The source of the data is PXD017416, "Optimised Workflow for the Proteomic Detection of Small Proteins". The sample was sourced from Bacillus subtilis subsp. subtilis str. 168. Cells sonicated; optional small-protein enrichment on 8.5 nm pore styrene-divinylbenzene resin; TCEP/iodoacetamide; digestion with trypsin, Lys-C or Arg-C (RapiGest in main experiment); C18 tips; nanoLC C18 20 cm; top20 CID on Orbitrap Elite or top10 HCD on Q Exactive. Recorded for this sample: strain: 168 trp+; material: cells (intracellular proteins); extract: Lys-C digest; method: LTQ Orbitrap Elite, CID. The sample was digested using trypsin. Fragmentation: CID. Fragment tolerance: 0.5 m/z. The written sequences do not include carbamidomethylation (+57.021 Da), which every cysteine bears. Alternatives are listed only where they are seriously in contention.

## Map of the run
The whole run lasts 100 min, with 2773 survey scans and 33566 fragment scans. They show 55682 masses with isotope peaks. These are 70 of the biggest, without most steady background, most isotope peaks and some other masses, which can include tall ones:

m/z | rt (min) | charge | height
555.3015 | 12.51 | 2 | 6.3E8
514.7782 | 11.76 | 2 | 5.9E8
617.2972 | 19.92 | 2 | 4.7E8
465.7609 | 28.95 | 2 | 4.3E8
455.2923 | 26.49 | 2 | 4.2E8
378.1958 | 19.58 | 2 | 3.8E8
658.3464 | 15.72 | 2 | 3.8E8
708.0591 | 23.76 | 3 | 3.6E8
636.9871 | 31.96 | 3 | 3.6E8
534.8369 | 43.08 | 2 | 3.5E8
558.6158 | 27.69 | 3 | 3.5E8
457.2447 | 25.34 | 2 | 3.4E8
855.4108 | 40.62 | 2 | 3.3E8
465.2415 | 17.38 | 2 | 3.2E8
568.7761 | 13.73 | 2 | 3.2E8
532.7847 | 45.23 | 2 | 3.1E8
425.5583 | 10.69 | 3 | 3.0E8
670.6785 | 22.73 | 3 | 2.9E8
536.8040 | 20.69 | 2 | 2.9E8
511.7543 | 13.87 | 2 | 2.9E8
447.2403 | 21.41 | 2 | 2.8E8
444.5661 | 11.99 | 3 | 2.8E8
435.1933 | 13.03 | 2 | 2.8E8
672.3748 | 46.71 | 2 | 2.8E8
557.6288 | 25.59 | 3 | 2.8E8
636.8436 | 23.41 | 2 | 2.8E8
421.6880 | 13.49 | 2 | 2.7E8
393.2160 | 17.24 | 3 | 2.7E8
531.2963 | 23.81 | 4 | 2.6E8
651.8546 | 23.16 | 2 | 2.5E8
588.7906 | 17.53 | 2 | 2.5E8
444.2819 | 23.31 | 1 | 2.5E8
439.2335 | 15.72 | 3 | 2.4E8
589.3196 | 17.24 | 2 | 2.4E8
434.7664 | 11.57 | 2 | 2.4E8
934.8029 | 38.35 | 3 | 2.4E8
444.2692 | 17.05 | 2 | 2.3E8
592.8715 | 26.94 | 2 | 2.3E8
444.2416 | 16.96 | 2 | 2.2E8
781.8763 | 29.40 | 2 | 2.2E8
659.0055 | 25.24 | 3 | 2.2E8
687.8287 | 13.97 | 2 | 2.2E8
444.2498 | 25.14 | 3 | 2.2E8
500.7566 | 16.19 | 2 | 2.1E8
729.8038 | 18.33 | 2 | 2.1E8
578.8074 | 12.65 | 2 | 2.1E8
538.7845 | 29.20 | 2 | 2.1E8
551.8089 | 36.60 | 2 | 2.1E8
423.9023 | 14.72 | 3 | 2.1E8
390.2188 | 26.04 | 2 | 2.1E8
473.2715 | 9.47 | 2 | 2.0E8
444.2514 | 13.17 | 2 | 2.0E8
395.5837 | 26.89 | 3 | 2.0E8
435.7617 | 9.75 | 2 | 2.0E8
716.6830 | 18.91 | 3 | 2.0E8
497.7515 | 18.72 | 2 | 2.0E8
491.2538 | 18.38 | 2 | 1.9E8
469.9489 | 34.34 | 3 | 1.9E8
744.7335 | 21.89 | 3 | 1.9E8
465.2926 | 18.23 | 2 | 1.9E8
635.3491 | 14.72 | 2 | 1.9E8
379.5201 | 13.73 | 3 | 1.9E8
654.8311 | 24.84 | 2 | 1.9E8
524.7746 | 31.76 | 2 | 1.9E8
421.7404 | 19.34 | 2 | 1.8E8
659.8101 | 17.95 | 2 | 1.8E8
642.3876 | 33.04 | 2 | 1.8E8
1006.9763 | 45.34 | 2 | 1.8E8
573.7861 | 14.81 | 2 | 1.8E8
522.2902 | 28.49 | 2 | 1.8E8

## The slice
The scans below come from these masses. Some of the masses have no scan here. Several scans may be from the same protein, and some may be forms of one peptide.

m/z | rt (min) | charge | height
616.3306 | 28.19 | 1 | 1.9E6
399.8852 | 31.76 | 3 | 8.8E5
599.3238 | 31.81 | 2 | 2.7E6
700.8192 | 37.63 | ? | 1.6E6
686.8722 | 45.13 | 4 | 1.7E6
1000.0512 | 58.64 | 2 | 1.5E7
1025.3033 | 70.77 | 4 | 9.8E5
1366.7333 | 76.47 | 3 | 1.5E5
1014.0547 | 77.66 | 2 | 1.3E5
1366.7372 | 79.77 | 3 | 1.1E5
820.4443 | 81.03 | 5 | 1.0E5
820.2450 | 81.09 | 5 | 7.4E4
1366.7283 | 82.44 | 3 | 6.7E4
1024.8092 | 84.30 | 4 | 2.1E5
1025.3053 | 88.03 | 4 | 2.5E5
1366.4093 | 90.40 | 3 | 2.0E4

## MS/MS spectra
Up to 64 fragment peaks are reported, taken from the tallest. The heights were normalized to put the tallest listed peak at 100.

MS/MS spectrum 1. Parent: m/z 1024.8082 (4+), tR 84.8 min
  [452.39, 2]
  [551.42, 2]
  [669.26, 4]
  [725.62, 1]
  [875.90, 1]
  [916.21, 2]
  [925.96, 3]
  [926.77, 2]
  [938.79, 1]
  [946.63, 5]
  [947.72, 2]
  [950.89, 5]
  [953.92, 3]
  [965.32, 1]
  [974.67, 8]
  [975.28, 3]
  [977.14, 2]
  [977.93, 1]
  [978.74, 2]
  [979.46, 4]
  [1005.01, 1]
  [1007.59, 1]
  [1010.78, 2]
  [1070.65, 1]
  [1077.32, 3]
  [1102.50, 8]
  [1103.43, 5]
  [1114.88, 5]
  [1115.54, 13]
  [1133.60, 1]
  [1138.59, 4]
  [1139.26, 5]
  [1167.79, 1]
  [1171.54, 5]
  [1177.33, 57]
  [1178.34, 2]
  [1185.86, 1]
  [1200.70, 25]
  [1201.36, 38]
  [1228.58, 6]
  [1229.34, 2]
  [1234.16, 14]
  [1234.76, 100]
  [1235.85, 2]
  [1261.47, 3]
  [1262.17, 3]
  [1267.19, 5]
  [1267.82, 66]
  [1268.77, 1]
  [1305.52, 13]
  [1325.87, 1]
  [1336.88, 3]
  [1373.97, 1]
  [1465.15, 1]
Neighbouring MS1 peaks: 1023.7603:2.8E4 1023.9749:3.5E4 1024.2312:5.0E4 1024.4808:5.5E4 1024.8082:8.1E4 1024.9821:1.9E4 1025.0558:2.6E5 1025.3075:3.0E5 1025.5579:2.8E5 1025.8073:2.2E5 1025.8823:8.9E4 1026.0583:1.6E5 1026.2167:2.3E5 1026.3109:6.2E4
Best hit: ALIVTADANEAVALSARNIPGVTVVEANGINVLDVVNHEK
Certainty: probable
Could also be: none
Annotation: 551.42 (b6-18), 977.14 (y28^3+), 1102.50 (y21^2+), 1114.88 (y32^3+), 1115.54 (b23-18^2+), 1138.59 (y33^3+), 1200.70 (y35^3+), 1234.16 (y36^3+), 1267.19 (y37^3+)

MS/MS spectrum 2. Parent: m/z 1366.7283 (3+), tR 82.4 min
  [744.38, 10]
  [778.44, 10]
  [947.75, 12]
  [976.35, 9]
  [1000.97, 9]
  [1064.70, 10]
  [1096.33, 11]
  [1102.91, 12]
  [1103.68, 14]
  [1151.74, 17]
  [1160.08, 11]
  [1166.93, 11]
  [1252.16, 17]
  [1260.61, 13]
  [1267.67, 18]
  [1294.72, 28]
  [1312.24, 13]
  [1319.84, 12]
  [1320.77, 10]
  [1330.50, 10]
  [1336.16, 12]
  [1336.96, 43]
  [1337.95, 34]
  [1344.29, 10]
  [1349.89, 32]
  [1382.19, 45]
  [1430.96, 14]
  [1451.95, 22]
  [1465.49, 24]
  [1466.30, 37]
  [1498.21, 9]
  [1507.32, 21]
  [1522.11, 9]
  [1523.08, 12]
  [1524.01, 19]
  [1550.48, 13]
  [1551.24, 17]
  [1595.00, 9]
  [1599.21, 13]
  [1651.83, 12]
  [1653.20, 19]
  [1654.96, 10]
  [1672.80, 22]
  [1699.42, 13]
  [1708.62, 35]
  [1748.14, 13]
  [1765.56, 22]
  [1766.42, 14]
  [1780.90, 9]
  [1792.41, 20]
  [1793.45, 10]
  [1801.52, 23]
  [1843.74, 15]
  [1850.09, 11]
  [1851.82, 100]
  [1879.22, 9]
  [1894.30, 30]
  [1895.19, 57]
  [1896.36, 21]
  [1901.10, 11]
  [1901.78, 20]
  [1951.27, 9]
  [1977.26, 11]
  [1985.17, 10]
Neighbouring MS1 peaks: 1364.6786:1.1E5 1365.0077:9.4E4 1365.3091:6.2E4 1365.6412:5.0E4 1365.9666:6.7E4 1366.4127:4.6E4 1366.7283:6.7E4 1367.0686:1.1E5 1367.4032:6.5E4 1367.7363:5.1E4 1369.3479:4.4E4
Best hit: ALIVTADANEAVALSARN[+0.9840]IPGVTVVEAN[+0.9840]GINVLDVVNHEK
Certainty: unlikely
Could also be: ALIVTADAN[+0.9840]EAVALSARNIPGVTVVEAN[+0.9840]GINVLDVVNHEK (unlikely); ALIVTADANEAVALSARNIPGVTVVEAN[+0.9840]GINVLDVVN[+0.9840]HEK (unlikely)
Annotation (top candidate): 976.35 (y18^2+), 1102.91 (y21^2+), 1151.74 (b12-17), 1166.93 (y10), 1294.72 (y24^2+), 1319.84 (y12-17), 1320.77 (y12-17 isotope), 1330.50 (y25^2+), 1336.96 (y12), 1337.95 (y12 isotope), 1382.19 (b28^2+), 1451.95 (y13), 1523.08 (y14), 1524.01 (b31^2+), 1551.24 (y30^2+), 1651.83 (y15), 1672.80 (y32^2+), 1765.56 (y34^2+), 1843.74 (b37^2+), 1850.09 (y17), 1851.82 (y36^2+), 1895.19 (b19), 1896.36 (b19 isotope), 1901.10 (y37^2+), 1951.27 (y18)

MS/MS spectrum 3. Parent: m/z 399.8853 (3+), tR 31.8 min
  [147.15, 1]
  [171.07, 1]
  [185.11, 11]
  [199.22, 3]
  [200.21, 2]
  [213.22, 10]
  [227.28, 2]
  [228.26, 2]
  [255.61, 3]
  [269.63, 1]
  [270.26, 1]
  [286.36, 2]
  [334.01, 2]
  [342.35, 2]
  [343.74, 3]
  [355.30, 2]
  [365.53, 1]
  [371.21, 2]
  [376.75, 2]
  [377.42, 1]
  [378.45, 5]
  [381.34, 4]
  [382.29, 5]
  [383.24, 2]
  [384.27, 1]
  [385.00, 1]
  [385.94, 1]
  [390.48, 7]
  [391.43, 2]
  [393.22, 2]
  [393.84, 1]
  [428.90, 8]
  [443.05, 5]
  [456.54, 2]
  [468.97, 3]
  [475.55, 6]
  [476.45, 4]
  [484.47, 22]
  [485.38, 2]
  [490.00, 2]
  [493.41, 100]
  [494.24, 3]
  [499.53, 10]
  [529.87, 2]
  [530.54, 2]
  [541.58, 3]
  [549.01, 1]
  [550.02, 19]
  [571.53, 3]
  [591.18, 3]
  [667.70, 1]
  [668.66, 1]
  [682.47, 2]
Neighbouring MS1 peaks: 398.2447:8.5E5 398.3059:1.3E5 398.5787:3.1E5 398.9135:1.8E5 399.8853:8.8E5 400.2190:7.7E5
Best hit: VLEAVSRVMGH
Certainty: confident
Could also be: none
Annotation: 185.11 (a2), 213.22 (y2 or b2), 342.35 (b3), 343.74 (y6^2+), 378.45 (b7^2+), 428.90 (y8^2+), 484.47 (b9-18^2+ or y9-18^2+), 493.41 (y9^2+ or b9^2+), 550.02 (y10^2+)

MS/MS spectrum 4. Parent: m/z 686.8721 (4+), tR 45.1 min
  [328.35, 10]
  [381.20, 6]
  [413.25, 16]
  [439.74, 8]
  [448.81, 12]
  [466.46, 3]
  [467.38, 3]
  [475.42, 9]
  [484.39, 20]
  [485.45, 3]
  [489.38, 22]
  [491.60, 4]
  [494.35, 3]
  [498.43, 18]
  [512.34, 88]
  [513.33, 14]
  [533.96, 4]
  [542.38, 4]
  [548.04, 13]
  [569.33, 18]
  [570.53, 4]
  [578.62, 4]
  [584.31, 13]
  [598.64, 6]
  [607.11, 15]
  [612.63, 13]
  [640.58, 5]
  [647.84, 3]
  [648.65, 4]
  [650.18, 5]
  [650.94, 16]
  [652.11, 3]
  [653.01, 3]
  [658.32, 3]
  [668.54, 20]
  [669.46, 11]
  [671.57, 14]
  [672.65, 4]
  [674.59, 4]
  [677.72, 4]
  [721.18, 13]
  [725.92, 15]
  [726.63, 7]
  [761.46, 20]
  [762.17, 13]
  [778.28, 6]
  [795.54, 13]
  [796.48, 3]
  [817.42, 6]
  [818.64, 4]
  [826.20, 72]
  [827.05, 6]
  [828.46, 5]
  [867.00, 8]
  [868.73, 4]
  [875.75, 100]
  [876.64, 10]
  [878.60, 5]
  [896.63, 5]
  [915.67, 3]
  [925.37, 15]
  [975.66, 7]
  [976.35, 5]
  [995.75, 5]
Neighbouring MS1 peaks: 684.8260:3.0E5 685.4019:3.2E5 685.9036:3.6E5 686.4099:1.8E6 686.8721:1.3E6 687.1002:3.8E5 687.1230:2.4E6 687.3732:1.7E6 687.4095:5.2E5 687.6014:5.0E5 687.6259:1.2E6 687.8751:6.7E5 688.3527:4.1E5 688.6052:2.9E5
Best hit: SARNIPGVTVVEANGINVLDVVNHEK
Certainty: probable
Could also be: none
Annotation: 413.25 (y3), 448.81 (b9^2+), 484.39 (y13^3+), 498.43 (b10^2+), 542.38 (b5), 548.04 (b11^2+), 584.31 (y16^3+ or y10^2+), 612.63 (b12^2+), 647.84 (b13^2+), 650.94 (y18^3+), 725.92 (y13^2+), 761.46 (y14^2+), 795.54 (b8), 796.48 (b8 isotope), 826.20 (y15^2+), 875.75 (y16^2+), 925.37 (y17^2+), 975.66 (y18^2+), 995.75 (b10)

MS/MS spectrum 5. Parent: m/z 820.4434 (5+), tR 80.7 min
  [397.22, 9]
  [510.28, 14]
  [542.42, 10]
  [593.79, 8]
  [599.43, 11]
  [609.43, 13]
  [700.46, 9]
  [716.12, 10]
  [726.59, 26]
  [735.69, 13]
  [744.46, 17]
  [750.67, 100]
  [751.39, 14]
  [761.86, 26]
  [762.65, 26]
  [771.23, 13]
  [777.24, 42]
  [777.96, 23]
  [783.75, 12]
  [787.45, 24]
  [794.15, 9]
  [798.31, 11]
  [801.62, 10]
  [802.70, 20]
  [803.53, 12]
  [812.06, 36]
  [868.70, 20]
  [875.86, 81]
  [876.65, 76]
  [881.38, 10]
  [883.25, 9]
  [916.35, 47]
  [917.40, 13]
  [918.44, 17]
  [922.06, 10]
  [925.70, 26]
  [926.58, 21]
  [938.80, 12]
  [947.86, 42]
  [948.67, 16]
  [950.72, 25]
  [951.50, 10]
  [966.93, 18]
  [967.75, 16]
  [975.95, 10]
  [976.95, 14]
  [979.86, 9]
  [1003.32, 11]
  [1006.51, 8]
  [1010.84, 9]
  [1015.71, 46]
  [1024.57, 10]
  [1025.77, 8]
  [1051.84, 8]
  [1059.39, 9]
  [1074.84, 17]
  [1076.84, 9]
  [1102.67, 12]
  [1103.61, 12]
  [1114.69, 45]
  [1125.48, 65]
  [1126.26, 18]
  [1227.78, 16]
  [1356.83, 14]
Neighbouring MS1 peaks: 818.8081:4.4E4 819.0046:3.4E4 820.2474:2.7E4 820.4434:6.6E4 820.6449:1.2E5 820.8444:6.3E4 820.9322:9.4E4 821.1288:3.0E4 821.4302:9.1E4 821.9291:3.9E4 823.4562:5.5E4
Best hit: ALIVTADANEAVALSARNIPGVTVVEAN[+0.9840]GINVLDVVNHEK via the M+1 peak
Certainty: likely
Could also be: ALIVTADANEAVALSARN[+0.9840]IPGVTVVEAN[+0.9840]GINVLDVVNHEK (unlikely); ALIVTADAN[+0.9840]EAVALSARNIPGVTVVEAN[+0.9840]GINVLDVVNHEK (unlikely)
Annotation (top candidate): 397.22 (b4), 510.28 (y4-17), 726.59 (y13^2+), 735.69 (y21^3+), 875.86 (y16^2+), 925.70 (y17^2+), 1015.71 (b21-18^2+), 1024.57 (b21^2+), 1102.67 (y21^2+)

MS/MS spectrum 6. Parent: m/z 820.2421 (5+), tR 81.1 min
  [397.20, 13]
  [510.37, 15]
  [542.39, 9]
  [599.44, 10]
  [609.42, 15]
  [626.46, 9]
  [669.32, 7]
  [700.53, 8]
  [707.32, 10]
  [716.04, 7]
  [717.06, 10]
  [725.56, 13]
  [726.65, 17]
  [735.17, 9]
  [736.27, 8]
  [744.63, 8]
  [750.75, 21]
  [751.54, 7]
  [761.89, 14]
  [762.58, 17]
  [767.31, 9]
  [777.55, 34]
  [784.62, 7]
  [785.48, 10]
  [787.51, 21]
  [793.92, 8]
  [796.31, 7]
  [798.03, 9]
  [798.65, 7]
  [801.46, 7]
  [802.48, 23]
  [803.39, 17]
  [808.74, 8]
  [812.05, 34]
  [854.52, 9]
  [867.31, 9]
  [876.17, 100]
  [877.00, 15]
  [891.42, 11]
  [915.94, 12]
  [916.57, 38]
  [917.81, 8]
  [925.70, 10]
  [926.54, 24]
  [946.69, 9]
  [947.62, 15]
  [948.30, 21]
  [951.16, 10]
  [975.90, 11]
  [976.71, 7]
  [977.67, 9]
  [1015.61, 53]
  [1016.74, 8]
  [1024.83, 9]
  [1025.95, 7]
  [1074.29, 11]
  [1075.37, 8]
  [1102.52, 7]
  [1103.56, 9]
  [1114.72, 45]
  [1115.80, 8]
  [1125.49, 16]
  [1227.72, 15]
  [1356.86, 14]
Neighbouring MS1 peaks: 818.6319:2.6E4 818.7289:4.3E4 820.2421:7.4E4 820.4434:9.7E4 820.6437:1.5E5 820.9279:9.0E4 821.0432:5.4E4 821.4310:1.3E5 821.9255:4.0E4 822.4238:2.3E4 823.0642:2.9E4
Compared with scan 4, this peptide measures about 1352.71 Da heavier. Shared peaks include that scan's y14^2+, y16^2+ and y17^2+.
Best hit: ALIVTADANEAVALSARNIPGVTVVEAN[+0.9840]GINVLDVVNHEK
Certainty: possible
Could also be: ALIVTADANEAVALSARNIPGVTVVEANGIN[+0.9840]VLDVVNHEK (unlikely)
Annotation (top candidate): 397.20 (b4), 626.46 (y5), 707.32 (y6-18), 725.56 (y6), 726.65 (y13^2+), 761.89 (y14^2+), 876.17 (y16^2+), 915.94 (y26^3+), 925.70 (y17^2+), 947.62 (b19^2+ or y27-18^3+), 1015.61 (b21-18^2+), 1024.83 (b21^2+), 1074.29 (b22^2+), 1102.52 (y21^2+)

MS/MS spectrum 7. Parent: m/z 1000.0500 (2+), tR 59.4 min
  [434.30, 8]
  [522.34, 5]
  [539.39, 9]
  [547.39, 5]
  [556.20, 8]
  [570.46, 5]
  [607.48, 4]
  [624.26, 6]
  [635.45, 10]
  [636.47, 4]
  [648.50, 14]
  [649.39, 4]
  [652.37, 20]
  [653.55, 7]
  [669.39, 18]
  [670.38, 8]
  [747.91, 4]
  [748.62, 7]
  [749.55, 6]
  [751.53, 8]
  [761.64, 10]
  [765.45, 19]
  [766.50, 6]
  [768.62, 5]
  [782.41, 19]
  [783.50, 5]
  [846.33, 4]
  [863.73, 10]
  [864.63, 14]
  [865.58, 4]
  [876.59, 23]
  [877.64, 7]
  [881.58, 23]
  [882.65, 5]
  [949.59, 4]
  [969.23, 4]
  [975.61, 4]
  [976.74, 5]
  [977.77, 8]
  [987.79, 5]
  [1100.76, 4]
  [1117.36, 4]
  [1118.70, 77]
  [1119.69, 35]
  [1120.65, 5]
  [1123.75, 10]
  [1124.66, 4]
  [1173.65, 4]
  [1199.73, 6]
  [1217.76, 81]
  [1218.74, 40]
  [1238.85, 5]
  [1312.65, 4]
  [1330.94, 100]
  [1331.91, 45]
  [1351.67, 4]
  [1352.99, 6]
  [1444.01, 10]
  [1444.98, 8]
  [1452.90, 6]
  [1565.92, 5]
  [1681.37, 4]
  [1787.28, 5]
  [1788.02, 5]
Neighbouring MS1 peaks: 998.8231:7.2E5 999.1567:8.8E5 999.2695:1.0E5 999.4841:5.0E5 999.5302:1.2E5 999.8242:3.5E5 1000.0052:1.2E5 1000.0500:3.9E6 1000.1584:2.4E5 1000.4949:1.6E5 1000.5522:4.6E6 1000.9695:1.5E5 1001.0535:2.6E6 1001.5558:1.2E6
Best hit: VIDNNIIVLEDLTLDTAK
Certainty: confident
Could also be: none
Annotation: 434.30 (y4), 539.39 (b5-17), 547.39 (y5), 648.50 (y6), 649.39 (y6 isotope), 652.37 (b6-17), 653.55 (b6-17 isotope), 669.39 (b6), 670.38 (b6 isotope), 761.64 (y7), 765.45 (b7-17), 766.50 (b7-17 isotope), 782.41 (b7), 783.50 (b7 isotope), 863.73 (b8-18), 864.63 (b8-17), 865.58 (b8-17 isotope), 876.59 (y8), 877.64 (y8 isotope), 881.58 (b8), 882.65 (b8 isotope), 976.74 (b9-18), 977.77 (b9-17), 1100.76 (y10-18), 1118.70 (y10), 1119.69 (y10 isotope), 1123.75 (b10), 1124.66 (b10 isotope), 1199.73 (y11-18), 1217.76 (y11), 1218.74 (y11 isotope), 1238.85 (b11), 1330.94 (y12), 1331.91 (y12 isotope), 1444.01 (y13), 1444.98 (y13 isotope), 1452.90 (b13), 1565.92 (b14)

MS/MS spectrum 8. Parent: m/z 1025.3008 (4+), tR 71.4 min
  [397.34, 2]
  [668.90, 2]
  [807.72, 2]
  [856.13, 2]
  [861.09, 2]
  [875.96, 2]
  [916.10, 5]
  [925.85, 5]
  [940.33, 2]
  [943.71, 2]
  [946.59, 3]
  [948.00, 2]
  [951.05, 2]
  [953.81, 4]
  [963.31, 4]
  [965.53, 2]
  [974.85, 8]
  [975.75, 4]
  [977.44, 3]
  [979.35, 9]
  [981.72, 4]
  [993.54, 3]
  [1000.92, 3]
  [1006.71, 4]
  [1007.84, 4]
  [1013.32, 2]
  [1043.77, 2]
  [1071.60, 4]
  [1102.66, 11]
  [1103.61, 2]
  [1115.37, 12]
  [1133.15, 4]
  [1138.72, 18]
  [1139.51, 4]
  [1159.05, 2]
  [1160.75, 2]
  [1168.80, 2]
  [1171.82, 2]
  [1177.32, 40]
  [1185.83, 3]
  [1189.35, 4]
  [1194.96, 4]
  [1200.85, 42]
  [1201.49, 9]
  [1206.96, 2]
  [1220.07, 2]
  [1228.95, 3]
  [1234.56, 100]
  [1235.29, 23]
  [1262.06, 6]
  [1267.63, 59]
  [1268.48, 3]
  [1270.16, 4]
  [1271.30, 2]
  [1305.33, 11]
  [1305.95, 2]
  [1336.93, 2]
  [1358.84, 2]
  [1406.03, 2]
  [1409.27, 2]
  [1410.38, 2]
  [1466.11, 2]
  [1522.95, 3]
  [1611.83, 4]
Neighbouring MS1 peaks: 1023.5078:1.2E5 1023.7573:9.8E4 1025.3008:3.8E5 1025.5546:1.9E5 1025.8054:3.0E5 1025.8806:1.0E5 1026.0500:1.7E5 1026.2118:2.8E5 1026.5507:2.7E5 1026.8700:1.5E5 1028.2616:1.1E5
Best hit: ALIVTADANEAVALSARN[+0.9840]IPGVTVVEAN[+0.9840]GINVLDVVNHEK
Certainty: possible
Could also be: ALIVTADAN[+0.9840]EAVALSARNIPGVTVVEAN[+0.9840]GINVLDVVNHEK (unlikely); ALIVTADANEAVALSAR[+0.9840]NIPGVTVVEAN[+0.9840]GINVLDVVNHEK (unlikely)
Annotation (top candidate): 397.34 (b4), 668.90 (y12^2+), 875.96 (y16^2+), 1102.66 (y21^2+), 1115.37 (y32^3+), 1177.32 (y34^3+), 1200.85 (y35^3+), 1234.56 (y36^3+), 1267.63 (y37^3+), 1305.33 (y38^3+), 1410.38 (b29^2+), 1466.11 (y28^2+), 1522.95 (y14)

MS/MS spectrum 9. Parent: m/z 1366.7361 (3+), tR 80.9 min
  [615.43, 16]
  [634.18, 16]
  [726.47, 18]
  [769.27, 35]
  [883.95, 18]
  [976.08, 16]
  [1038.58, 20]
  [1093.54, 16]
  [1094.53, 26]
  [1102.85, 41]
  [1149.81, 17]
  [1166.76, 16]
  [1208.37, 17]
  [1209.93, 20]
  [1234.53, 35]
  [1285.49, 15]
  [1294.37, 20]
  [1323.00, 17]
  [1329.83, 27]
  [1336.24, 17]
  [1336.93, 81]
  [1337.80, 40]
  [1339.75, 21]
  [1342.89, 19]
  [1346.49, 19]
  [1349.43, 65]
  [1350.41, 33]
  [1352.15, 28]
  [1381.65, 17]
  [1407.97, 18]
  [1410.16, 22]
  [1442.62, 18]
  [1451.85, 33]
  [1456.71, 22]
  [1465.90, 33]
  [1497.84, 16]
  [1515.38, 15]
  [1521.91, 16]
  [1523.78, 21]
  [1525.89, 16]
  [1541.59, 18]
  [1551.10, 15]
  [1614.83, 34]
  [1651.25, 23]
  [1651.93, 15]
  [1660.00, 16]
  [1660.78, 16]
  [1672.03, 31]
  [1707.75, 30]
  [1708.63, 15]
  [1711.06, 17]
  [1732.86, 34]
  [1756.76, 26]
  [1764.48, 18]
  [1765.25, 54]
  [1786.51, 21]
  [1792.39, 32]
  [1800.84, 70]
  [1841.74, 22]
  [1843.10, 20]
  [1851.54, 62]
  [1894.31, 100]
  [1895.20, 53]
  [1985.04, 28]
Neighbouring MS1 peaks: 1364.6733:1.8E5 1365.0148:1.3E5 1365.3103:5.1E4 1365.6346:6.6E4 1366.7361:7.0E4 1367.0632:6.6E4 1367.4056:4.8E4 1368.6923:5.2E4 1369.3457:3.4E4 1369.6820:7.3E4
Best hit: ALIVTADANEAVALSARN[+0.9840]IPGVTVVEAN[+0.9840]GINVLDVVNHEK
Certainty: likely
Could also be: ALIVTADANEAVALSAR[+0.9840]NIPGVTVVEAN[+0.9840]GINVLDVVNHEK (unlikely); ALIVTADAN[+0.9840]EAVALSARNIPGVTVVEAN[+0.9840]GINVLDVVNHEK (unlikely)
Annotation (top candidate): 726.47 (y13^2+), 976.08 (y18^2+), 1102.85 (y21^2+), 1149.81 (y10-17), 1166.76 (y10), 1336.93 (y12), 1337.80 (y12 isotope), 1451.85 (y13), 1465.90 (y28^2+), 1523.78 (b31^2+), 1551.10 (y30^2+), 1651.93 (y15), 1707.75 (y33^2+), 1756.76 (y34-18^2+), 1765.25 (y34^2+), 1786.51 (b36^2+), 1800.84 (y35^2+), 1851.54 (y36^2+)

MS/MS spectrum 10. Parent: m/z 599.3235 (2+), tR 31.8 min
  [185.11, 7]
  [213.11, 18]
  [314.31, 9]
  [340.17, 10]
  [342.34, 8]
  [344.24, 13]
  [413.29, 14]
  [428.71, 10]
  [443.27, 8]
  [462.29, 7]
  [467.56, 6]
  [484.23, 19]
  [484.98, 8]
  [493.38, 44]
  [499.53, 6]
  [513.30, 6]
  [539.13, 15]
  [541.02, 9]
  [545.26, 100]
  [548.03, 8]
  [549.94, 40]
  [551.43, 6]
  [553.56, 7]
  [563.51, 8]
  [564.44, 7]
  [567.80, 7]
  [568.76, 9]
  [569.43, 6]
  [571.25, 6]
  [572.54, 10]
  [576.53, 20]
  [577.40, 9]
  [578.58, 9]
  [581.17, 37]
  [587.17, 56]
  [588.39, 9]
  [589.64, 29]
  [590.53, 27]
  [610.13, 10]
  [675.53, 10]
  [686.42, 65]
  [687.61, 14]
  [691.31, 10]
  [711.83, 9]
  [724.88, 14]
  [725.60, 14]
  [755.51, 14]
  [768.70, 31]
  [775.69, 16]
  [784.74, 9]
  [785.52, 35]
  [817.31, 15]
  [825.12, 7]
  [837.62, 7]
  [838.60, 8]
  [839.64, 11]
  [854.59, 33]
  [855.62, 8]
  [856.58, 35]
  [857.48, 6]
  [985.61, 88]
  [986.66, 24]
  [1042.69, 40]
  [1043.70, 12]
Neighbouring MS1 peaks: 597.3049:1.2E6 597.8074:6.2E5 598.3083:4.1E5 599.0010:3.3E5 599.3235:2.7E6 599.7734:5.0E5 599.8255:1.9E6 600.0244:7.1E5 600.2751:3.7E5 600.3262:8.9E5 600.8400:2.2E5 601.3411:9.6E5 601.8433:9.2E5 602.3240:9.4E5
The same neutral mass as scan 3, in a different charge state and at about the same time. Shared peaks include that scan's b3, y8^2+ and y10^2+.
Best hit: VLEAVSRVMGH
Certainty: confident
Could also be: none
Annotation: 185.11 (a2), 213.11 (y2 or b2), 314.31 (a3), 342.34 (b3), 344.24 (y3), 413.29 (b4), 428.71 (y8^2+), 443.27 (y4), 493.38 (y9^2+ or b9^2+), 549.94 (y10^2+), 686.42 (y6), 687.61 (y6 isotope), 755.51 (b7), 785.52 (y7), 837.62 (b8-17), 854.59 (b8), 855.62 (b8 isotope), 856.58 (y8), 857.48 (y8 isotope), 985.61 (y9), 986.66 (y9 isotope), 1042.69 (b10), 1043.70 (b10 isotope)

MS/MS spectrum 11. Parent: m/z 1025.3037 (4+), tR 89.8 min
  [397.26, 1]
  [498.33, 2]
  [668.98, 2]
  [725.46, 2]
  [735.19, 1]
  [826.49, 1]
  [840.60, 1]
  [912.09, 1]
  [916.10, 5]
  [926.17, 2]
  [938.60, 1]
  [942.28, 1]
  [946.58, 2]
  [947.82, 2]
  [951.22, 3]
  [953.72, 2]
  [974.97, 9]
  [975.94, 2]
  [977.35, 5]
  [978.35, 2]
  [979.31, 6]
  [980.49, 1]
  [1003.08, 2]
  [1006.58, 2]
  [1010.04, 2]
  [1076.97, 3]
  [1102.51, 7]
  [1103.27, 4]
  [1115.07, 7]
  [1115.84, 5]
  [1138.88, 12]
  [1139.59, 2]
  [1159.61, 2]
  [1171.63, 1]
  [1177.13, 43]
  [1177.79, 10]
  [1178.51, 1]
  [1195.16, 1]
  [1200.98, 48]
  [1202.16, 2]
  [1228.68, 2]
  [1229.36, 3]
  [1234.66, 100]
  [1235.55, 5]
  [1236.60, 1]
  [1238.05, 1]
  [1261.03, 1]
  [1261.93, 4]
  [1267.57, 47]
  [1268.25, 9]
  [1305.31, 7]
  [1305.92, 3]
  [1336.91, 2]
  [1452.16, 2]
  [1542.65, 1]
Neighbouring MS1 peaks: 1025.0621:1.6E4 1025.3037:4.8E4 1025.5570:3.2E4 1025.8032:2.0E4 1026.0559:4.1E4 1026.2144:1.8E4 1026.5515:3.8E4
Best hit: ALIVTADANEAVALSARNIPGVTVVEAN[+0.9840]GINVLDVVNHEK via the M+1 peak
Certainty: likely
Could also be: none
Annotation: 668.98 (y12^2+), 916.10 (y26^3+), 977.35 (y28^3+), 1076.97 (y31^3+), 1102.51 (y21^2+), 1115.07 (y32^3+), 1138.88 (y33^3+), 1177.13 (y34^3+), 1200.98 (y35^3+), 1234.66 (y36^3+), 1267.57 (y37^3+), 1305.31 (y38^3+)

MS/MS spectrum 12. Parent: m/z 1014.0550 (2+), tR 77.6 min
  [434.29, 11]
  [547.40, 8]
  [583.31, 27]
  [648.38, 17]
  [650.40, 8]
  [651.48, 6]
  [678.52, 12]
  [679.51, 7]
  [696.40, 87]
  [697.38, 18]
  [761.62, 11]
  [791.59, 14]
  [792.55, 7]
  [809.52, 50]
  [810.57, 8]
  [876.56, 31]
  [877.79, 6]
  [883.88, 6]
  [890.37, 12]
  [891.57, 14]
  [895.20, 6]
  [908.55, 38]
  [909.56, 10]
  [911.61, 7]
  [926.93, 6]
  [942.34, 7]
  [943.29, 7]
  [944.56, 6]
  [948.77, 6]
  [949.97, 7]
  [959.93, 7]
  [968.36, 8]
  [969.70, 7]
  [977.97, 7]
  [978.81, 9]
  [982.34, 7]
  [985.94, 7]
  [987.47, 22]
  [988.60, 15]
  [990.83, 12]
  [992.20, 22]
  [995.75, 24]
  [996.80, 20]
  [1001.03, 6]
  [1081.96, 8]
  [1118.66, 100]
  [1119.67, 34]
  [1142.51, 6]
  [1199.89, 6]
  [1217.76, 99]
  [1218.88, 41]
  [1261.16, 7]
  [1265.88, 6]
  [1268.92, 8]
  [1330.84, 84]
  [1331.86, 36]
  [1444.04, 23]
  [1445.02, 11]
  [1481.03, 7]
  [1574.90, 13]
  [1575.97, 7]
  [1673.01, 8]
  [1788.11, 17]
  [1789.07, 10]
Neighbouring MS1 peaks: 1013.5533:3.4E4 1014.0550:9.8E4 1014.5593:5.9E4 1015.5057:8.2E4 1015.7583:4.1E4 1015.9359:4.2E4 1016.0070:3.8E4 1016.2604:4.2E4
Compared with scan 7, this peptide measures about 28.01 Da heavier. Recurring here: scan 7's y5, y6, y7, y8, y10, y11, y12 and y13. Moved by the same mass: scan 7's b8 to 909.56, b13 to 1481.03.
Best hit: [+27.9949]-VIDNNIIVLEDLTLDTAK
Certainty: possible
Could also be: none
Annotation: 434.29 (y4), 547.40 (y5), 648.38 (y6), 761.62 (y7), 876.56 (y8), 891.57 (b8-18), 909.56 (b8), 1118.66 (y10), 1119.67 (y10 isotope), 1217.76 (y11), 1218.88 (y11 isotope), 1330.84 (y12), 1331.86 (y12 isotope), 1444.04 (y13), 1445.02 (y13 isotope), 1481.03 (b13)

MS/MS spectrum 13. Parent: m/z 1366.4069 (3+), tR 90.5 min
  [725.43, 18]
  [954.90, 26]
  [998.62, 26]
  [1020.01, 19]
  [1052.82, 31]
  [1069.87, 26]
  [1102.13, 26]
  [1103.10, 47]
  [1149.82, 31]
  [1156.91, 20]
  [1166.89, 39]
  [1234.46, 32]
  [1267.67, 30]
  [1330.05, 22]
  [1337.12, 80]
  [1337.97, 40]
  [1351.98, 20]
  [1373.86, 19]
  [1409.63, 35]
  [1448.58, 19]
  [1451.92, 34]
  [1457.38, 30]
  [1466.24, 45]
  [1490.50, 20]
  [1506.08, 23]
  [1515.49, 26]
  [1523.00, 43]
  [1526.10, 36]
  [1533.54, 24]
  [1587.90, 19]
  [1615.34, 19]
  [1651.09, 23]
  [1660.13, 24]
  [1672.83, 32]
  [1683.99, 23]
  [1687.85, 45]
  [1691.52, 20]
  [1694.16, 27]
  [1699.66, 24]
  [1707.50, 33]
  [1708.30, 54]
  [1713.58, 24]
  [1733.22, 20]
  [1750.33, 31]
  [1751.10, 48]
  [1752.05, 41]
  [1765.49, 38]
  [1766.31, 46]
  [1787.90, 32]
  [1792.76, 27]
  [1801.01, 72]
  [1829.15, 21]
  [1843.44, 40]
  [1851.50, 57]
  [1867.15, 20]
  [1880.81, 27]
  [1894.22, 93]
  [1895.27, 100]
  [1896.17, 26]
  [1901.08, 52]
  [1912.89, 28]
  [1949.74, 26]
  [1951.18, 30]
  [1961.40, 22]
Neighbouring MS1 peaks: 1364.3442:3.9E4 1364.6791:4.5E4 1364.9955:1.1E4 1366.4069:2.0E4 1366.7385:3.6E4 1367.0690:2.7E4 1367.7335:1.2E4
Best hit: ALIVTADANEAVALSARNIPGVTVVEAN[+0.9840]GINVLDVVNHEK
Certainty: possible
Could also be: none
Annotation: 725.43 (y6), 998.62 (b10), 1052.82 (y9), 1069.87 (b11), 1166.89 (y10), 1234.46 (y36^3+), 1267.67 (y37^3+), 1330.05 (y25^2+), 1451.92 (y13), 1506.08 (y29-18^2+ or y14-17), 1523.00 (y14), 1615.34 (y31^2+), 1707.50 (y33^2+), 1751.10 (y16), 1752.05 (y16 isotope), 1843.44 (b37^2+), 1894.22 (b19), 1895.27 (b19 isotope), 1951.18 (y18)

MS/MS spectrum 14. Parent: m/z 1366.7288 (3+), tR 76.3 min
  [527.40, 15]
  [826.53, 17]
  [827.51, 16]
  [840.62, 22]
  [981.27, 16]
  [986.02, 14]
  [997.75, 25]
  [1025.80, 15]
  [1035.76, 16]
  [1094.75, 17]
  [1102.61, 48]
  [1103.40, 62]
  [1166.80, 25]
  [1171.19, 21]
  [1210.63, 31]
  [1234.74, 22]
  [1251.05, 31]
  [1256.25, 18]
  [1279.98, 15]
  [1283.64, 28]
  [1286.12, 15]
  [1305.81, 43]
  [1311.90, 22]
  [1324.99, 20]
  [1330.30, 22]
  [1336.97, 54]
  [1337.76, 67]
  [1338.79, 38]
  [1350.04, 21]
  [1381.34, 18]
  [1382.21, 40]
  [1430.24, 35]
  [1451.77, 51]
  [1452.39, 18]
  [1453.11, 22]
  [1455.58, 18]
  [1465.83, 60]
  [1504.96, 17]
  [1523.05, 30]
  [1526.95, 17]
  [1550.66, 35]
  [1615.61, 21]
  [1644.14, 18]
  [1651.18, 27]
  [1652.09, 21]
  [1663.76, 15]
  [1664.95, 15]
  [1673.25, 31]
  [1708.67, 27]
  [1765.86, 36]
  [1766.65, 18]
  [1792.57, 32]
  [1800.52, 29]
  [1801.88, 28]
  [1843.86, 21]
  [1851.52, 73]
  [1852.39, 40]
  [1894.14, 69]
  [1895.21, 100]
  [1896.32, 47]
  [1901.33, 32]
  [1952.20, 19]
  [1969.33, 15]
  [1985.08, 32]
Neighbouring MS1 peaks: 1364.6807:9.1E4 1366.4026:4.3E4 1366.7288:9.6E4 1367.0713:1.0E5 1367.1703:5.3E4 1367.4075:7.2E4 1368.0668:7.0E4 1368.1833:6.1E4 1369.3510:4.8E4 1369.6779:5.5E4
Best hit: ALIVTADANEAVALSARN[+0.9840]IPGVTVVEAN[+0.9840]GINVLDVVNHEK
Certainty: likely
Could also be: ALIVTADANEAVALSARN[+0.9840]IPGVTVVEANGIN[+0.9840]VLDVVNHEK (unlikely); ALIVTADANEAVALSAR[+0.9840]NIPGVTVVEAN[+0.9840]GINVLDVVNHEK (unlikely)
Annotation (top candidate): 527.40 (y4), 826.53 (y15^2+), 840.62 (y7), 1035.76 (y9-17), 1102.61 (y21^2+), 1166.80 (y10), 1279.98 (y11 or b26-18^2+), 1305.81 (y38^3+), 1330.30 (y25^2+), 1336.97 (y12), 1382.21 (b28^2+), 1430.24 (y27^2+), 1451.77 (y13), 1465.83 (y28^2+), 1504.96 (y14-18), 1523.05 (y14), 1615.61 (y31^2+), 1663.76 (y32-18^2+), 1765.86 (y34^2+), 1843.86 (b37^2+), 1851.52 (y36^2+), 1895.21 (b19), 1896.32 (b19 isotope), 1901.33 (y37^2+)

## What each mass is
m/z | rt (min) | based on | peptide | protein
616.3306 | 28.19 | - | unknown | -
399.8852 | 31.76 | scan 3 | VLEAVSRVMGH | ccdB
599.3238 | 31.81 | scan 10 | VLEAVSRVMGH | ccdB
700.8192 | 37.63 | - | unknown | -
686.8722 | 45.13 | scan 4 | SARNIPGVTVVEANGINVLDVVNHEK | rplD
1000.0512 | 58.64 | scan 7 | VIDNNIIVLEDLTLDTAK | rplD
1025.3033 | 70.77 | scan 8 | ALIVTADANEAVALSARN[+0.9840]IPGVTVVEAN[+0.9840]GINVLDVVNHEK (only a guess) | rplD, if the peptide is right
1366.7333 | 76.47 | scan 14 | ALIVTADANEAVALSARN[+0.9840]IPGVTVVEAN[+0.9840]GINVLDVVNHEK (site uncertain) | rplD
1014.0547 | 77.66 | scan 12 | [+27.9949]-VIDNNIIVLEDLTLDTAK (uncertain) | rplD, if the peptide is right
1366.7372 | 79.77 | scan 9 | ALIVTADANEAVALSARN[+0.9840]IPGVTVVEAN[+0.9840]GINVLDVVNHEK (site uncertain) | rplD
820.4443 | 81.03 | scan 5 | ALIVTADANEAVALSARNIPGVTVVEAN[+0.9840]GINVLDVVNHEK via the M+1 peak (uncertain) | rplD, if the peptide is right
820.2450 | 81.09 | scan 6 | ALIVTADANEAVALSARNIPGVTVVEAN[+0.9840]GINVLDVVNHEK (site uncertain) | rplD
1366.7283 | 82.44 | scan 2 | ALIVTADANEAVALSARN[+0.9840]IPGVTVVEAN[+0.9840]GINVLDVVNHEK (only a guess) | rplD, if the peptide is right
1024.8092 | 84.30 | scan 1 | ALIVTADANEAVALSARNIPGVTVVEANGINVLDVVNHEK | rplD
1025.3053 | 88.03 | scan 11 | ALIVTADANEAVALSARNIPGVTVVEAN[+0.9840]GINVLDVVNHEK via the M+1 peak (uncertain) | rplD, if the peptide is right
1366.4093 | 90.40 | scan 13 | ALIVTADANEAVALSARNIPGVTVVEAN[+0.9840]GINVLDVVNHEK (uncertain) | rplD, if the peptide is right

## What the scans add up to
- Scans 1, 4, 6, 7, 9 and 14: 3 peptides of Large ribosomal subunit protein uL4 (rplD, P42921). These scans cover residues 118-135 and 152-191 of its 207 residues. Scans 2, 5, 8, 11, 12 and 13 may belong here too.